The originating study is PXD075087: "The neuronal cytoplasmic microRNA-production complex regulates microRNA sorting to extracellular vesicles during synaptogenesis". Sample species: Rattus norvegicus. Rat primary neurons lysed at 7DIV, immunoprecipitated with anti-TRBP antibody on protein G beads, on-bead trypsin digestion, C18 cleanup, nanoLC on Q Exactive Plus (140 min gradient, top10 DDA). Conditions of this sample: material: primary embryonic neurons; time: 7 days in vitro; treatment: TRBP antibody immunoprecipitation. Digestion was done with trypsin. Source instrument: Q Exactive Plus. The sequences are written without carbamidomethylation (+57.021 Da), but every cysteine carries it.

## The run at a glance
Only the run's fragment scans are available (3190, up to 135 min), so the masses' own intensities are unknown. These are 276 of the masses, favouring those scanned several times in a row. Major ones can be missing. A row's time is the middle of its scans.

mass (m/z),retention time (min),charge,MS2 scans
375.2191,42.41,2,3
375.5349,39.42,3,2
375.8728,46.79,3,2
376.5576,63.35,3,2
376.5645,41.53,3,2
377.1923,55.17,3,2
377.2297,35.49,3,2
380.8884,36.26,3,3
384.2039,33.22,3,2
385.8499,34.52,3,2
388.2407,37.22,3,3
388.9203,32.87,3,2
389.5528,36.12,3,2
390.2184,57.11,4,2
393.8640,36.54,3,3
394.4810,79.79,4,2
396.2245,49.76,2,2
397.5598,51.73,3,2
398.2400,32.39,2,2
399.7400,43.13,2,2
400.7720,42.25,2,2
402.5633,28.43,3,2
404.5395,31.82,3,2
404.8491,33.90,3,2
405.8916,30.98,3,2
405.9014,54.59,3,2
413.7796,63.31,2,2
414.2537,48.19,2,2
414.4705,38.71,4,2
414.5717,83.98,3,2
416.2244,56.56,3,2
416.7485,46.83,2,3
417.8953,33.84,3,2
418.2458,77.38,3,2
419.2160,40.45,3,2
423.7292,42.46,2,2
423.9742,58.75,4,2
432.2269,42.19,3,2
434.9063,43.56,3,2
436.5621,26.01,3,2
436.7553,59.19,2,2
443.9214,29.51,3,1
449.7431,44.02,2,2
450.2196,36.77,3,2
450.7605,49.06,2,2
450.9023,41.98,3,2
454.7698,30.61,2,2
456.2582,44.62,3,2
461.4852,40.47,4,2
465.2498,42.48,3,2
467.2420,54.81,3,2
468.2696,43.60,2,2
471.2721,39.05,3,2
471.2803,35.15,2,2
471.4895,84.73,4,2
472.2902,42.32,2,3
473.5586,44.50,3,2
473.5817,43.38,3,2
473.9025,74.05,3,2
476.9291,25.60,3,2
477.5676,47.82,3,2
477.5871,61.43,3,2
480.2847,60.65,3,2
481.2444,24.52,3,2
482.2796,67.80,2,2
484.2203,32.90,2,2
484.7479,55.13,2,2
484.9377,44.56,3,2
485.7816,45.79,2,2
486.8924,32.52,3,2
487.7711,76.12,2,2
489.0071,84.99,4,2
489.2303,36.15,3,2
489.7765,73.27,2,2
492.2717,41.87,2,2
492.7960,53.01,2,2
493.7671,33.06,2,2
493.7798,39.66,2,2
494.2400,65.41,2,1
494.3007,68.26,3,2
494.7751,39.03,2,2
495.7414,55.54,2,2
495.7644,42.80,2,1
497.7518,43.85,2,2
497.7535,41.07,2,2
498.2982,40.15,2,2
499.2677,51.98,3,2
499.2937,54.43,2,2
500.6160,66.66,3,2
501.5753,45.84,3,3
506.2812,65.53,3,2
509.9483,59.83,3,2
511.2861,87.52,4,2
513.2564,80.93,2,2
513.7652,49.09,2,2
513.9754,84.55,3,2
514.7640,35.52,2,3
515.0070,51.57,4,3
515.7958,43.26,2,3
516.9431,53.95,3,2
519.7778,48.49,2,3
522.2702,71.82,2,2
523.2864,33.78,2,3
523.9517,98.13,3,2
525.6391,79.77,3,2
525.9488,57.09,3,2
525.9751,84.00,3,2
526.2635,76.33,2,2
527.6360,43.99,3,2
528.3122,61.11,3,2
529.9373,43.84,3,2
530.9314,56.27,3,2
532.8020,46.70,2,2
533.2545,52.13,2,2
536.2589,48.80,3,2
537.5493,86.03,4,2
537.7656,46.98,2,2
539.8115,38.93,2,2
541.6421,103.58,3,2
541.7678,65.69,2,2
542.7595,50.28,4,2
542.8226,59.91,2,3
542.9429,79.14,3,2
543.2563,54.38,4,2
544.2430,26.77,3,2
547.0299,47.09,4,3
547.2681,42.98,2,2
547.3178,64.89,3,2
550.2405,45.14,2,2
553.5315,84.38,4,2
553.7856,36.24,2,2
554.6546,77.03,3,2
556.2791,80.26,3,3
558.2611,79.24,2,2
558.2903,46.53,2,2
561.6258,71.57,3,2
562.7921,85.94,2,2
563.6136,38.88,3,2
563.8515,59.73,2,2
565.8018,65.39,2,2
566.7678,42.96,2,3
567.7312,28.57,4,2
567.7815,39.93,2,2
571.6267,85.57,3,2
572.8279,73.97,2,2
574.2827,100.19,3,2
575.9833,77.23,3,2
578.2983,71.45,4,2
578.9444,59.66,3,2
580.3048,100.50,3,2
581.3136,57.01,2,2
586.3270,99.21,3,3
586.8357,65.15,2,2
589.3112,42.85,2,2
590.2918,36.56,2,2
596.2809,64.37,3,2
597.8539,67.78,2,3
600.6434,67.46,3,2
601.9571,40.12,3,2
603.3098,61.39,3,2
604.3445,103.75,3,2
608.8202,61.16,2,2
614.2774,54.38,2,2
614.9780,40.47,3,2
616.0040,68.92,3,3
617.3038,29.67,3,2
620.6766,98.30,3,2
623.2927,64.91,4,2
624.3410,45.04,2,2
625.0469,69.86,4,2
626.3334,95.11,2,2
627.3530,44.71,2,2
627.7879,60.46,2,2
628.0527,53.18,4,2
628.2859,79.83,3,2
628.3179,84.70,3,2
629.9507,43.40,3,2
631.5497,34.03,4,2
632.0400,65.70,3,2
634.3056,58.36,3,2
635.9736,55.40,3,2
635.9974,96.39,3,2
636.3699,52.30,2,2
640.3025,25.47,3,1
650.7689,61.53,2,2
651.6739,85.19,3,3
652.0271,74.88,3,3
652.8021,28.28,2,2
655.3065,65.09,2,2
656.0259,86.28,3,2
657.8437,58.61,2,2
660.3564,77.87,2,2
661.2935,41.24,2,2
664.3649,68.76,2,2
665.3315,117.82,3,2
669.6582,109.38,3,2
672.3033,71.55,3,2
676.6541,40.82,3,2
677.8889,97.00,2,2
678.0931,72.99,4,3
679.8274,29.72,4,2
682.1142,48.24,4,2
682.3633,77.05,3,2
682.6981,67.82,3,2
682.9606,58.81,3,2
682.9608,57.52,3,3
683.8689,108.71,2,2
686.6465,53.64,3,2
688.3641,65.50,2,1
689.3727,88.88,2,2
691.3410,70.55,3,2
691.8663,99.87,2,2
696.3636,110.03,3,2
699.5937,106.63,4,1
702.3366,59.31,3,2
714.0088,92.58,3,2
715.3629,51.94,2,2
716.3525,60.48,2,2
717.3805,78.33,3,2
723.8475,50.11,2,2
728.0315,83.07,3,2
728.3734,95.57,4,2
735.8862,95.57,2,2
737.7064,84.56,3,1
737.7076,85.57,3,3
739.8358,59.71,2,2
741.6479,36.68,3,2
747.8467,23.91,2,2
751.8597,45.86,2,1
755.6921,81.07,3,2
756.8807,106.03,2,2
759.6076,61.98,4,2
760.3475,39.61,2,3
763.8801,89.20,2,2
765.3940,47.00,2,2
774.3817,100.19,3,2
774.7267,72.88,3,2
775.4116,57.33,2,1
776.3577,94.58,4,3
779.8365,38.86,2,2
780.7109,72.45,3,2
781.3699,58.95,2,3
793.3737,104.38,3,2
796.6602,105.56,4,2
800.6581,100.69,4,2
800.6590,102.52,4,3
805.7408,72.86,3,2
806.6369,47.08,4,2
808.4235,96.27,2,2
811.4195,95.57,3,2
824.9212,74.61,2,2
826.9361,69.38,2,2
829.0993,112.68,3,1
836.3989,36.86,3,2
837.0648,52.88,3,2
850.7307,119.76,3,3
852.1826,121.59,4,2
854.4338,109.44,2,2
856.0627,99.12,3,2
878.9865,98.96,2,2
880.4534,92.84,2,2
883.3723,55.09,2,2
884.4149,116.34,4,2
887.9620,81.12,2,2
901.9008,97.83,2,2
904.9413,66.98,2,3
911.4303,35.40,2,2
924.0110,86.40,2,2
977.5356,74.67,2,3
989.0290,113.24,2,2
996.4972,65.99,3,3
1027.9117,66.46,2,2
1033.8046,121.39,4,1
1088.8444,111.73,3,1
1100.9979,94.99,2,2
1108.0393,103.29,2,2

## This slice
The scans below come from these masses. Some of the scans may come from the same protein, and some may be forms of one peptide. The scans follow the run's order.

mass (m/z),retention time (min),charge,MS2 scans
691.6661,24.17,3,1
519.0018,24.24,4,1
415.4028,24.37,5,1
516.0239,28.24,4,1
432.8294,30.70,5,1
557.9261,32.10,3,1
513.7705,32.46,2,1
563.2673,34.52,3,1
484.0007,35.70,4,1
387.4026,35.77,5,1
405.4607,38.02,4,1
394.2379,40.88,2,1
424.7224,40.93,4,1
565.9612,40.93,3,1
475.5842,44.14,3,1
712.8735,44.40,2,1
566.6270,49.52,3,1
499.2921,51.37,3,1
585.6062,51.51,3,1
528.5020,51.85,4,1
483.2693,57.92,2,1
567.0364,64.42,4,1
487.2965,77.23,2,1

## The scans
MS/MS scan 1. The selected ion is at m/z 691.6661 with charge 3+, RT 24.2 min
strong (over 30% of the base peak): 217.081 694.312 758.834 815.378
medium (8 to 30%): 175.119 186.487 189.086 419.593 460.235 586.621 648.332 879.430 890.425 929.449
Assignments: 175.119 = y1, 189.086 = a2, 217.081 = b2, 460.235 = y8²⁺, 586.621 = y15³⁺, 648.332 = y6, 694.312 = y12²⁺, 758.834 = y13²⁺, 815.378 = y14²⁺, 879.430 = y15²⁺
Ranked matches:
1. SEVKLESEHDRDLEGSSR [highly likely]

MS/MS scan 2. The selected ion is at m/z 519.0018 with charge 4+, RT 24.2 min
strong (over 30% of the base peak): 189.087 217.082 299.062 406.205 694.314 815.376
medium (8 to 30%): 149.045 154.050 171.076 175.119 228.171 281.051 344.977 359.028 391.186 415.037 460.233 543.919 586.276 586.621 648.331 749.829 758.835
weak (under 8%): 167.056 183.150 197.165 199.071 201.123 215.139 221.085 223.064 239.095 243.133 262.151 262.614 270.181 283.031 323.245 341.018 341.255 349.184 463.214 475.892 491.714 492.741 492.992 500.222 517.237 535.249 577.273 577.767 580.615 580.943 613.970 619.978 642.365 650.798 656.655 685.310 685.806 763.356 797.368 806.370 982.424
The same neutral mass as scan 1, at another charge and at about the same time. Recurring here: that scan's b2, y1, y6, y8²⁺, y12²⁺, y13²⁺, y14²⁺ and y15³⁺.
Assignments: 175.119 = y1, 189.087 = a2, 199.071 = b2-H2O, 215.139 = int(LE-CO), 217.082 = b2, 228.171 = int(VK), 243.133 = int(LE), 262.151 = y2, 341.255 = int(VKL), 349.184 = y3, 391.186 = y10³⁺, 406.205 = y4, 460.233 = y8²⁺, 463.214 = y12³⁺, 475.892 = b12³⁺, 517.237 = y5-H2O, 535.249 = y5, 543.919 = y14³⁺, 577.273 = y10-H2O²⁺, 577.767 = b10²⁺, 586.276 = y10²⁺, 586.621 = y15³⁺, 648.331 = y6, 650.798 = y11²⁺, 685.310 = y12-H2O²⁺, 685.806 = y12-NH3²⁺, 694.314 = y12²⁺, 749.829 = y13-H2O²⁺, 758.835 = y13²⁺, 763.356 = y7, 806.370 = y14-H2O²⁺, 815.376 = y14²⁺
Ranked matches:
1. SEVKLESEHDRDLEGSSR [almost certain]

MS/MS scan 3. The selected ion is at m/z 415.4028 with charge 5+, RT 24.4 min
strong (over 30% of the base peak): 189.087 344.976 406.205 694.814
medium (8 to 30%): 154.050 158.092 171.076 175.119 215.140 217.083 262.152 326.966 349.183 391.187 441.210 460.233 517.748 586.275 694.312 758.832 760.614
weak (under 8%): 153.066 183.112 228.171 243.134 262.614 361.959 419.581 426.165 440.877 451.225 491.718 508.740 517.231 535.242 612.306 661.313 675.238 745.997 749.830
The same neutral mass as scan 2, at another charge and at about the same time. Recurring here: scan 2's y3, y4, y5, y8²⁺, y10²⁺, y10³⁺, y12²⁺ and y13²⁺.
Assignments: 158.092 = y1-NH3, 175.119 = y1, 189.087 = a2, 215.140 = int(LE-CO), 217.083 = b2, 228.171 = int(VK), 243.134 = int(LE), 262.152 = y2, 349.183 = y3, 391.187 = y10³⁺, 406.205 = y4, 451.225 = y8-H2O²⁺, 460.233 = y8²⁺, 508.740 = y9-H2O²⁺, 517.231 = y5-H2O, 517.748 = y9²⁺, 535.242 = y5, 586.275 = y10²⁺, 694.312 = y12²⁺, 694.814 = y12²⁺+i, 749.830 = y13-H2O²⁺, 758.832 = y13²⁺
Ranked matches:
1. SEVKLESEHDRDLEGSSR [almost certain]

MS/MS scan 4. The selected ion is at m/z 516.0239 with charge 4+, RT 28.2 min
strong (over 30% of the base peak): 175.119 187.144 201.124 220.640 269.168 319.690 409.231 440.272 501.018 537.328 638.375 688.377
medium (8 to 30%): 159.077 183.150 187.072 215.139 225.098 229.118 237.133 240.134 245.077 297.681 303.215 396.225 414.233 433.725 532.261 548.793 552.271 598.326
Assignments: 159.077 = a2, 187.072 = b2, 187.144 = int(TL-CO), 201.124 = int(VT), 215.139 = int(TL), 220.640 = y3²⁺, 225.098 = int(SH), 229.118 = int(VE), 237.133 = int(HV), 245.077 = int(ED), 269.168 = y4²⁺, 303.215 = y2, 319.690 = y5²⁺, 396.225 = b4-H2O, 414.233 = b4, 433.725 = b8²⁺, 440.272 = y3, 537.328 = y4, 548.793 = y9²⁺, 598.326 = y10²⁺, 638.375 = y5
Ranked matches:
1. GEKVEVSHVTLEDTPHRK [highly likely]

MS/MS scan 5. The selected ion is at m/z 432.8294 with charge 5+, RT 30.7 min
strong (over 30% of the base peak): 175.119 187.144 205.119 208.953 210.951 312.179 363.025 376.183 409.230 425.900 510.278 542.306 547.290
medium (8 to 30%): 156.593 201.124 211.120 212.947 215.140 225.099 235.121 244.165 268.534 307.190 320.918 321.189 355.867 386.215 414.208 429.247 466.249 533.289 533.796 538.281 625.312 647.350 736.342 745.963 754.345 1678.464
Assignments: 156.593 = y2²⁺, 175.119 = y1, 187.144 = int(TL-CO), 201.124 = int(VT), 205.119 = y3²⁺, 211.120 = b2-NH3, 215.140 = int(TL), 225.099 = int(SH), 312.179 = y2, 321.189 = b6²⁺, 386.215 = a4, 409.230 = y3, 414.208 = b4, 510.278 = y4, 538.281 = b10-H2O²⁺, 542.306 = b5, 547.290 = b10²⁺, 625.312 = y5, 647.350 = b12²⁺, 736.342 = y6-H2O, 754.345 = y6
Ranked matches:
1. ARGEKVEVSHVTLEDTPHR [almost certain]

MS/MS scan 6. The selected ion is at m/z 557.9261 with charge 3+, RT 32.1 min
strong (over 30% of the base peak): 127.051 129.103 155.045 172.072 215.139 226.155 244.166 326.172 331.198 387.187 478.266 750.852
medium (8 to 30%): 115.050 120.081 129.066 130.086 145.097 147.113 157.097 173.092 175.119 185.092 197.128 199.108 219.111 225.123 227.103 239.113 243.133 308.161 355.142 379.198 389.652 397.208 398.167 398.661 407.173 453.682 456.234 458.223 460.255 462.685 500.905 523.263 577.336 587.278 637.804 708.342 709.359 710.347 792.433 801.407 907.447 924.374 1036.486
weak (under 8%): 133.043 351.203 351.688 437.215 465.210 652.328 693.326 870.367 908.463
Assignments: 120.081 = immonium F, 129.103 = y1-H2O, 130.086 = y1-NH3, 147.113 = y1, 155.045 = b2-NH3, 157.097 = y3-H2O²⁺, 172.072 = b2, 226.155 = y2-H2O, 244.166 = y2, 331.198 = y3, 398.167 = b4, 460.255 = y4-H2O, 465.210 = int(PETH), 478.266 = y4, 500.905 = y13³⁺, 577.336 = y5, 587.278 = y10²⁺, 637.804 = y11²⁺, 693.326 = y12-H2O²⁺, 750.852 = y13²⁺, 792.433 = y7, 907.447 = y8, 1036.486 = y9
Ranked matches:
1. GNPETHEDSQVFSPK [almost certain]

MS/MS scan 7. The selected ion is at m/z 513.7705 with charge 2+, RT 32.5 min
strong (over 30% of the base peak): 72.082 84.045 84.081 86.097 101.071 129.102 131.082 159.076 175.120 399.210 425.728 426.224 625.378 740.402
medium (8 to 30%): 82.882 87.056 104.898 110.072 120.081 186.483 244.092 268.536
Assignments: 84.045 = immonium Q-NH3, 86.097 = immonium L/I, 101.071 = immonium Q, 110.072 = immonium H, 131.082 = a2, 159.076 = b2, 175.120 = y1, 244.092 = int(QD), 399.210 = y3, 425.728 = y7-H2O²⁺, 426.224 = y7-NH3²⁺, 625.378 = y5, 740.402 = y6
Ranked matches:
1. SAQDLLSHR [almost certain]

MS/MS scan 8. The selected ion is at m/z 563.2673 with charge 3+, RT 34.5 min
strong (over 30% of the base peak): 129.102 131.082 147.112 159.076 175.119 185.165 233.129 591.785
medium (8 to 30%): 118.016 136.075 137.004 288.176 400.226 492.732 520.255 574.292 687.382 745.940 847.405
Assignments: 131.082 = a2, 136.075 = immonium Y, 159.076 = b2, 175.119 = y1, 400.226 = y3, 492.732 = y8²⁺, 574.292 = y5, 591.785 = y10²⁺, 687.382 = y6, 847.405 = y7
Ranked matches:
1. SASPYPTHCLSSPQR [almost certain]

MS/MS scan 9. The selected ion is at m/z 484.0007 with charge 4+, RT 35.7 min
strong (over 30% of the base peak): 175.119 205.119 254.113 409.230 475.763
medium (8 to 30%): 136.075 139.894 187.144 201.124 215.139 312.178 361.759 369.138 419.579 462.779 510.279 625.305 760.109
Compared with scan 4, the neutral mass is about 128.09 Da lighter. Moved by the same mass, divided by the ion's charge: scan 4's y2 to 175.119 (y1 here), y3 to 312.178 (y2 here), y4 to 409.230 (y3 here), y4²⁺ to 205.119 (y3²⁺ here), y5 to 510.279 (y4 here).
Assignments: 175.119 = y1, 187.144 = int(TL-CO), 201.124 = int(VT), 205.119 = y3²⁺, 215.139 = int(TL), 312.178 = y2, 409.230 = y3, 510.279 = y4, 625.305 = y5
Ranked matches:
1. GEKVEVSHVTLEDTPHR [highly likely]

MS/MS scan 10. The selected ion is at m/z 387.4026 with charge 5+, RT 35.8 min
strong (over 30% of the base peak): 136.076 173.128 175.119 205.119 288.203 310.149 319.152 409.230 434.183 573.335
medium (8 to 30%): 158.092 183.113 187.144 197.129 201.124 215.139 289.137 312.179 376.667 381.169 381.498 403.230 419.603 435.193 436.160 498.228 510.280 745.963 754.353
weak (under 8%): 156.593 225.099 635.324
Same neutral mass as scan 9, in a different charge state and at about the same time. Shared peaks include that scan's y1, y2, y3, y3²⁺ and y4.
Assignments: 156.593 = y2²⁺, 158.092 = y1-NH3, 175.119 = y1, 205.119 = y3²⁺, 312.179 = y2, 409.230 = y3, 510.280 = y4, 754.353 = y6
Ranked matches:
1. GEKVEVSHVTLEDTPHR [highly likely]

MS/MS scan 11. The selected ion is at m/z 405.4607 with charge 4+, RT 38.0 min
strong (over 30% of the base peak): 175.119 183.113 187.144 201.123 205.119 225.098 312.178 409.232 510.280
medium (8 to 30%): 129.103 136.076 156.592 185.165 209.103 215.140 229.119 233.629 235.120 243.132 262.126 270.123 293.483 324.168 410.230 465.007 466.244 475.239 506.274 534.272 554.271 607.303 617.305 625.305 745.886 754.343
Relative to scan 9, the neutral mass is about 314.16 Da lighter. The peaks in common include scan 9's y1, y2, y3, y3²⁺, y4 and y5.
Assignments: 156.592 = y2²⁺, 175.119 = y1, 187.144 = int(TL-CO), 201.123 = a2, 205.119 = y3²⁺, 209.103 = y5³⁺, 215.140 = int(TL), 225.098 = int(SH), 229.119 = b2, 235.120 = int(PH), 243.132 = int(LE), 312.178 = y2, 324.168 = int(VSH), 409.232 = y3, 510.280 = y4, 534.272 = y9²⁺, 607.303 = y5-H2O, 625.305 = y5, 754.343 = y6
Ranked matches:
1. VEVSHVTLEDTPHR [almost certain]

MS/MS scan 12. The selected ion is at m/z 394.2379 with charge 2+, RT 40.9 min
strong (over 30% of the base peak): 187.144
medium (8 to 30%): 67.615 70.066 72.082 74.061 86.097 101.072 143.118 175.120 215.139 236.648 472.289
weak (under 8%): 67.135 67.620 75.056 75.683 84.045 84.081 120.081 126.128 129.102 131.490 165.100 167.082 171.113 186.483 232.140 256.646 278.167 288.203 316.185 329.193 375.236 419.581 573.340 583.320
Assignments: 70.066 = immonium P, 74.061 = a1, 86.097 = immonium L/I, 175.120 = y1, 187.144 = a2, 215.139 = b2, 236.648 = y4²⁺, 278.167 = y5-H2O²⁺, 288.203 = y2, 316.185 = b3, 375.236 = y3, 472.289 = y4, 573.340 = y5
Ranked matches:
1. TLTPSLR [almost certain]

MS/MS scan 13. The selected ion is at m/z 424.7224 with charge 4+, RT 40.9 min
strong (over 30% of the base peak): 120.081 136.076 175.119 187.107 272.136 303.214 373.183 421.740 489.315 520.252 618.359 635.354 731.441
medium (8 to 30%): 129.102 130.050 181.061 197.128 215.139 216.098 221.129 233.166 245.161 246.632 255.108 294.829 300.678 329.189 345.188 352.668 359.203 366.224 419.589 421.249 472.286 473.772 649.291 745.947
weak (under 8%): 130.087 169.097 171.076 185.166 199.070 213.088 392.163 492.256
Assignments: 120.081 = immonium F, 169.097 = int(SV-H2O), 175.119 = y1, 187.107 = int(SV), 216.098 = int(SQ), 245.161 = y4²⁺, 255.108 = b2-NH3, 272.136 = b2, 300.678 = y5-H2O²⁺, 303.214 = y2, 345.188 = a3, 366.224 = y6²⁺, 373.183 = b3, 421.249 = y7-H2O²⁺, 421.740 = y7-NH3²⁺, 472.286 = y4-NH3, 473.772 = y8²⁺, 489.315 = y4, 492.256 = a4, 520.252 = b4, 618.359 = y5, 649.291 = b5, 731.441 = y6
Ranked matches:
1. DRTFETSQLESVKR [almost certain]

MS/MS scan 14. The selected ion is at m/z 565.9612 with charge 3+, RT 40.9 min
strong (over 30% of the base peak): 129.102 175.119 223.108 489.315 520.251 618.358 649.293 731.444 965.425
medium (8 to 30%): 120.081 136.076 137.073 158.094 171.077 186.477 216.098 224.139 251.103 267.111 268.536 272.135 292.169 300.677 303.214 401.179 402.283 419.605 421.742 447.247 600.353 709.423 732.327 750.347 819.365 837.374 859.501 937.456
The same neutral mass as scan 13, in a different charge state and at about the same time. Shared peaks include that scan's b2, b4, b5, y1, y2, y4, y5 and y6.
Assignments: 120.081 = immonium F, 158.094 = y1-NH3, 175.119 = y1, 216.098 = int(SQ), 272.135 = b2, 300.677 = y5-H2O²⁺, 303.214 = y2, 402.283 = y3, 421.742 = y7-NH3²⁺, 489.315 = y4, 520.251 = b4, 600.353 = y5-H2O, 618.358 = y5, 649.293 = b5, 731.444 = y6, 732.327 = b6-H2O, 750.347 = b6, 819.365 = b7-H2O, 837.374 = b7, 859.501 = y7, 965.425 = b8
Ranked matches:
1. DRTFETSQLESVKR [almost certain]

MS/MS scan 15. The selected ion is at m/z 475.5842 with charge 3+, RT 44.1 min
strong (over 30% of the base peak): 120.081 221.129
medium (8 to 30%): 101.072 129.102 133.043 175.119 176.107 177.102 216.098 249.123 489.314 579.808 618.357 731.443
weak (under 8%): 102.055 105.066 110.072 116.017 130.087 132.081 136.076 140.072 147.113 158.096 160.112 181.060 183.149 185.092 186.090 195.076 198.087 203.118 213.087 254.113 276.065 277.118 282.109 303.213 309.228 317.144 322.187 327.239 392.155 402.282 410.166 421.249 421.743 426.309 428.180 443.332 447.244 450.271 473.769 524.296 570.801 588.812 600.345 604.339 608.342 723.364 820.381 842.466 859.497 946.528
Compared with scan 13, this peptide measures about 271.13 Da lighter. Recurring here: that scan's y1, y2, y4, y5, y6 and y8²⁺. Shifted by that mass: that scan's b4 to 249.123 (b2 here).
Assignments: 101.072 = immonium Q, 102.055 = immonium E, 120.081 = immonium F, 175.119 = y1, 198.087 = int(SQ-H2O), 216.098 = int(SQ), 221.129 = a2, 249.123 = b2, 277.118 = int(FE), 303.213 = y2, 317.144 = int(TSQ), 402.282 = y3, 421.249 = y7-H2O²⁺, 421.743 = y7-NH3²⁺, 473.769 = y8²⁺, 489.314 = y4, 524.296 = y9²⁺, 579.808 = y10-H2O²⁺, 588.812 = y10²⁺, 600.345 = y5-H2O, 618.357 = y5, 731.443 = y6, 842.466 = y7-NH3, 859.497 = y7, 946.528 = y8
Ranked matches:
1. TFETSQLESVKR [almost certain]

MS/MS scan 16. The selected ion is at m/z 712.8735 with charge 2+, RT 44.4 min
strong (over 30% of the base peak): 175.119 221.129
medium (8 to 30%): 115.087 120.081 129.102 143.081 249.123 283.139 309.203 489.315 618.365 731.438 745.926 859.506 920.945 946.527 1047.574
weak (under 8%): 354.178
The same neutral mass as scan 15, in a different charge state and at about the same time. Shared peaks include scan 15's b2, y1, y4, y5, y6, y7 and y8.
Assignments: 120.081 = immonium F, 175.119 = y1, 221.129 = a2, 249.123 = b2, 489.315 = y4, 618.365 = y5, 731.438 = y6, 859.506 = y7, 946.527 = y8, 1047.574 = y9
Ranked matches:
1. TFETSQLESVKR [almost certain]

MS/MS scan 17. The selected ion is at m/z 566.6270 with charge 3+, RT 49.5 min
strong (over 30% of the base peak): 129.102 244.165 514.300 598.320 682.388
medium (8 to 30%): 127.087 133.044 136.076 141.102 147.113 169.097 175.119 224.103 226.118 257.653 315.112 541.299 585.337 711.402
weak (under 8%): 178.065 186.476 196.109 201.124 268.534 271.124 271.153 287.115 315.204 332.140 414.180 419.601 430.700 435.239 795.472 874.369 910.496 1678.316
Assignments: 129.102 = y1-H2O, 147.113 = y1, 244.165 = y2, 271.153 = y5²⁺, 315.204 = y3, 541.299 = y5, 598.320 = y6, 711.402 = y7
Ranked matches:
1. SKTEEPSDLIGPEAPK [highly likely]

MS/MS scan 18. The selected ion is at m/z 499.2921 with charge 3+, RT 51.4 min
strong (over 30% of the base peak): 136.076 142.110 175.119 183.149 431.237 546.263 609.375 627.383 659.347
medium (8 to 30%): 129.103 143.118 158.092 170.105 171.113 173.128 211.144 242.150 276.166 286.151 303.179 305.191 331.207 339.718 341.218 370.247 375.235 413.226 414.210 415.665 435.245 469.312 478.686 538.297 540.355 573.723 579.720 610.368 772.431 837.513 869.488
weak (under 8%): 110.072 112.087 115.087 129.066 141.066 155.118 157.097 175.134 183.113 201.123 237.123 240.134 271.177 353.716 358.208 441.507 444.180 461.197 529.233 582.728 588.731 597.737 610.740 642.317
Assignments: 112.087 = immonium R-NH3, 143.118 = int(AV-CO), 158.092 = y1-NH3, 171.113 = int(AV), 175.119 = y1, 183.113 = b2-NH3, 183.149 = int(PL-CO), 211.144 = int(PL), 242.150 = int(AAV), 271.177 = b3, 286.151 = y2-NH3, 303.179 = y2, 305.191 = b7-H2O²⁺, 341.218 = int(AAVV), 353.716 = b8-H2O²⁺, 370.247 = b4, 413.226 = y3-H2O, 414.210 = y3-NH3, 431.237 = y3, 435.245 = y7²⁺, 469.312 = b5, 529.233 = y4-NH3, 540.355 = b6, 546.263 = y4, 609.375 = b7-H2O, 627.383 = b7, 642.317 = y5-NH3, 659.347 = y5, 772.431 = y6, 837.513 = b9, 869.488 = y7
Ranked matches:
1. KAAVVASPLLDQQR [almost certain]

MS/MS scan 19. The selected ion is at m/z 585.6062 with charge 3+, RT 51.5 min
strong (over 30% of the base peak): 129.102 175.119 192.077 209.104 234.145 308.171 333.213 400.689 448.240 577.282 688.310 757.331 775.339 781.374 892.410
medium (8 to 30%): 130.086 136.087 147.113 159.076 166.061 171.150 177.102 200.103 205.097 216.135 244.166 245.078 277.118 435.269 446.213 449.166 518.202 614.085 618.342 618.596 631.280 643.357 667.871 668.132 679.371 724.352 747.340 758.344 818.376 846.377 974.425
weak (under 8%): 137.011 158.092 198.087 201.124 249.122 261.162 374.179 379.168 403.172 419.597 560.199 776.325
Assignments: 129.102 = y1-H2O, 130.086 = y1-NH3, 147.113 = y1, 159.076 = int(SA), 177.102 = int(GF-CO), 200.103 = int(AQ), 205.097 = int(GF), 216.135 = y2-H2O, 234.145 = y2, 245.078 = int(ED), 249.122 = int(FE-CO), 277.118 = int(FE), 333.213 = y3, 379.168 = b7-H2O²⁺, 403.172 = b3, 446.213 = y8-H2O²⁺, 448.240 = y4, 449.166 = int(GFED), 518.202 = b4, 577.282 = y5, 631.280 = b5, 688.310 = b6, 724.352 = y6, 747.340 = a7, 757.331 = b7-H2O, 775.339 = b7, 781.374 = y7, 818.376 = a8, 846.377 = b8, 892.410 = y8-NH3
Ranked matches:
1. MDRDLGSAQGFEDVSK [almost certain]

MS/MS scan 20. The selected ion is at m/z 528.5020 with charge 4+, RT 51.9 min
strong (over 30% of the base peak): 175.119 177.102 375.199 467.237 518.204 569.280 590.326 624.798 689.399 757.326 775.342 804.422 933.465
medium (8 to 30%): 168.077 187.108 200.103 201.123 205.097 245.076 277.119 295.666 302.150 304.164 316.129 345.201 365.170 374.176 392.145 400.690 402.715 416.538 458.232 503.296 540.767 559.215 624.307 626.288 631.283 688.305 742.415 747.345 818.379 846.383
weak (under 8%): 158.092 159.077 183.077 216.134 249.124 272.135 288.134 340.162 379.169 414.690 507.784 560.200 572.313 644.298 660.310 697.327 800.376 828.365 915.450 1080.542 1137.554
Against scan 19, this peptide measures about 356.18 Da heavier. The peaks in common include that scan's b4, b5, b6, b7 and b8. Shifted by that mass: that scan's y1 to 503.296 (y4 here), y2 to 590.326 (y5 here), y3 to 689.399 (y6 here), y4 to 804.422 (y7 here), y5 to 933.465 (y8 here).
Assignments: 158.092 = y1-NH3, 159.077 = int(SA), 175.119 = y1, 177.102 = int(GF-CO), 187.108 = int(VS), 200.103 = int(AQ), 205.097 = int(GF), 216.134 = int(SK), 245.076 = int(ED), 249.124 = int(FE-CO), 272.135 = int(DR), 277.119 = int(FE), 295.666 = y5²⁺, 304.164 = y2, 345.201 = y6²⁺, 375.199 = y3, 379.169 = b7-H2O²⁺, 392.145 = int(FED), 402.715 = y7²⁺, 414.690 = b8-H2O²⁺, 458.232 = y8-H2O²⁺, 467.237 = y8²⁺, 503.296 = y4, 518.204 = b4, 540.767 = y9²⁺, 569.280 = y10²⁺, 572.313 = y5-H2O, 590.326 = y5, 624.307 = y11-H2O²⁺, 624.798 = y11-NH3²⁺, 631.283 = b5, 660.310 = y12-NH3²⁺, 688.305 = b6, 689.399 = y6, 747.345 = a7, 757.326 = b7-H2O, 775.342 = b7, 804.422 = y7, 818.379 = a8, 828.365 = b8-H2O, 846.383 = b8, 915.450 = y8-H2O, 933.465 = y8, 1080.542 = y9, 1137.554 = y10
Ranked matches:
1. MDRDLGSAQGFEDVSKAER [almost certain]

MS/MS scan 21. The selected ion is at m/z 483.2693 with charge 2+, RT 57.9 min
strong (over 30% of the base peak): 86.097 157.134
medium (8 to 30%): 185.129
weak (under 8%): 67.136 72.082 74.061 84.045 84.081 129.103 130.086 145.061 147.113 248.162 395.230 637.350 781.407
Assignments: 74.061 = immonium T, 84.045 = immonium E-H2O, 84.081 = immonium K-NH3, 86.097 = immonium L/I, 129.103 = y1-H2O, 130.086 = y1-NH3, 145.061 = int(GS), 147.113 = y1, 157.134 = a2, 185.129 = b2, 248.162 = y2, 395.230 = y3, 637.350 = y5, 781.407 = y7
Ranked matches:
1. LAGSELFTK [almost certain]

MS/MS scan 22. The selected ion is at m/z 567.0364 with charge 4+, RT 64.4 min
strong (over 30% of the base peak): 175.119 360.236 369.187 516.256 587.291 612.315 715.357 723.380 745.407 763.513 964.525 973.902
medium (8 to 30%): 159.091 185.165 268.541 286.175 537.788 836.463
Assignments: 159.091 = y4³⁺, 175.119 = y1, 360.236 = y3, 369.187 = b3, 516.256 = b4, 537.788 = y9-H2O²⁺, 587.291 = b5, 612.315 = y10²⁺, 715.357 = b6, 723.380 = y6, 836.463 = y7, 964.525 = y8
Ranked matches:
1. RPDFAQQQAMQQLTFDGKR [almost certain]

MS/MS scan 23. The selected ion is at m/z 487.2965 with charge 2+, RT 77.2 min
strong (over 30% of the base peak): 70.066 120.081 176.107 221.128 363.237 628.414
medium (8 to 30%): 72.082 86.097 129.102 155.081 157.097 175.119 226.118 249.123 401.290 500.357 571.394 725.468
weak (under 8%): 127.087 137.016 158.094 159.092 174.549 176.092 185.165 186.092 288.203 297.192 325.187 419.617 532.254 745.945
Assignments: 70.066 = immonium P, 72.082 = immonium V, 86.097 = immonium L/I, 120.081 = immonium F, 127.087 = int(PG-CO), 155.081 = int(PG), 158.094 = y1-NH3, 175.119 = y1, 221.128 = a2, 226.118 = int(PGA), 249.123 = b2, 288.203 = y2, 325.187 = int(PGAV), 363.237 = y7²⁺, 401.290 = y3, 500.357 = y4, 571.394 = y5, 628.414 = y6, 725.468 = y7
Ranked matches:
1. FTPGAVLLR [almost certain]

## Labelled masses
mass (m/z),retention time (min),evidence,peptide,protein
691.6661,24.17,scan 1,SEVKLESEHDRDLEGSSR,Zc3h13
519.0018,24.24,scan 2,SEVKLESEHDRDLEGSSR,Zc3h13
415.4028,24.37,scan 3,SEVKLESEHDRDLEGSSR,Zc3h13
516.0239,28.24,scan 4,GEKVEVSHVTLEDTPHRK,Zc3h13
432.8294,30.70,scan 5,ARGEKVEVSHVTLEDTPHR,Zc3h13
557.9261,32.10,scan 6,GNPETHEDSQVFSPK,Zc3h13
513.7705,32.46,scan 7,SAQDLLSHR,Zc3h13
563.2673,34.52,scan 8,SASPYPTHCLSSPQR,Zc3h13
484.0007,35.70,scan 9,GEKVEVSHVTLEDTPHR,Zc3h13
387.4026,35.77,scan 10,GEKVEVSHVTLEDTPHR,Zc3h13
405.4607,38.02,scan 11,VEVSHVTLEDTPHR,Zc3h13
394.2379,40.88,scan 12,TLTPSLR,Zc3h13
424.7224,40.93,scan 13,DRTFETSQLESVKR,Zc3h13
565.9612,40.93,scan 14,DRTFETSQLESVKR,Zc3h13
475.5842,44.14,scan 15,TFETSQLESVKR,Zc3h13
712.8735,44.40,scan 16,TFETSQLESVKR,Zc3h13
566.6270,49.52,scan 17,SKTEEPSDLIGPEAPK,Nkap
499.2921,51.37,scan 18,KAAVVASPLLDQQR,Zc3h13
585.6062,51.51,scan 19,MDRDLGSAQGFEDVSK,Zc3h13
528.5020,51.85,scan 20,MDRDLGSAQGFEDVSKAER,Zc3h13
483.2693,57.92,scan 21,LAGSELFTK,Zc3h13
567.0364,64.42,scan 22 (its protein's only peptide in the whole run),RPDFAQQQAMQQLTFDGKR,Wdr33 (rests on one peptide)
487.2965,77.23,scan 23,FTPGAVLLR,Zc3h13

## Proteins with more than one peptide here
- Scans 1, 2, 3, 4, 5, 6, 7, 8, 9, 10, 11, 12, 13, 14, 15, 16, 18, 19, 20, 21 and 23: 16 peptides of Zinc finger CCCH type containing 13 (Zc3h13, E9PSN4). These scans cover residues 235-248, 360-366, 368-382, 1007-1015, 1055-1069, 1226-1245, 1435-1466, 1476-1494, 1581-1589 and 1596-1604 of its 1728 residues.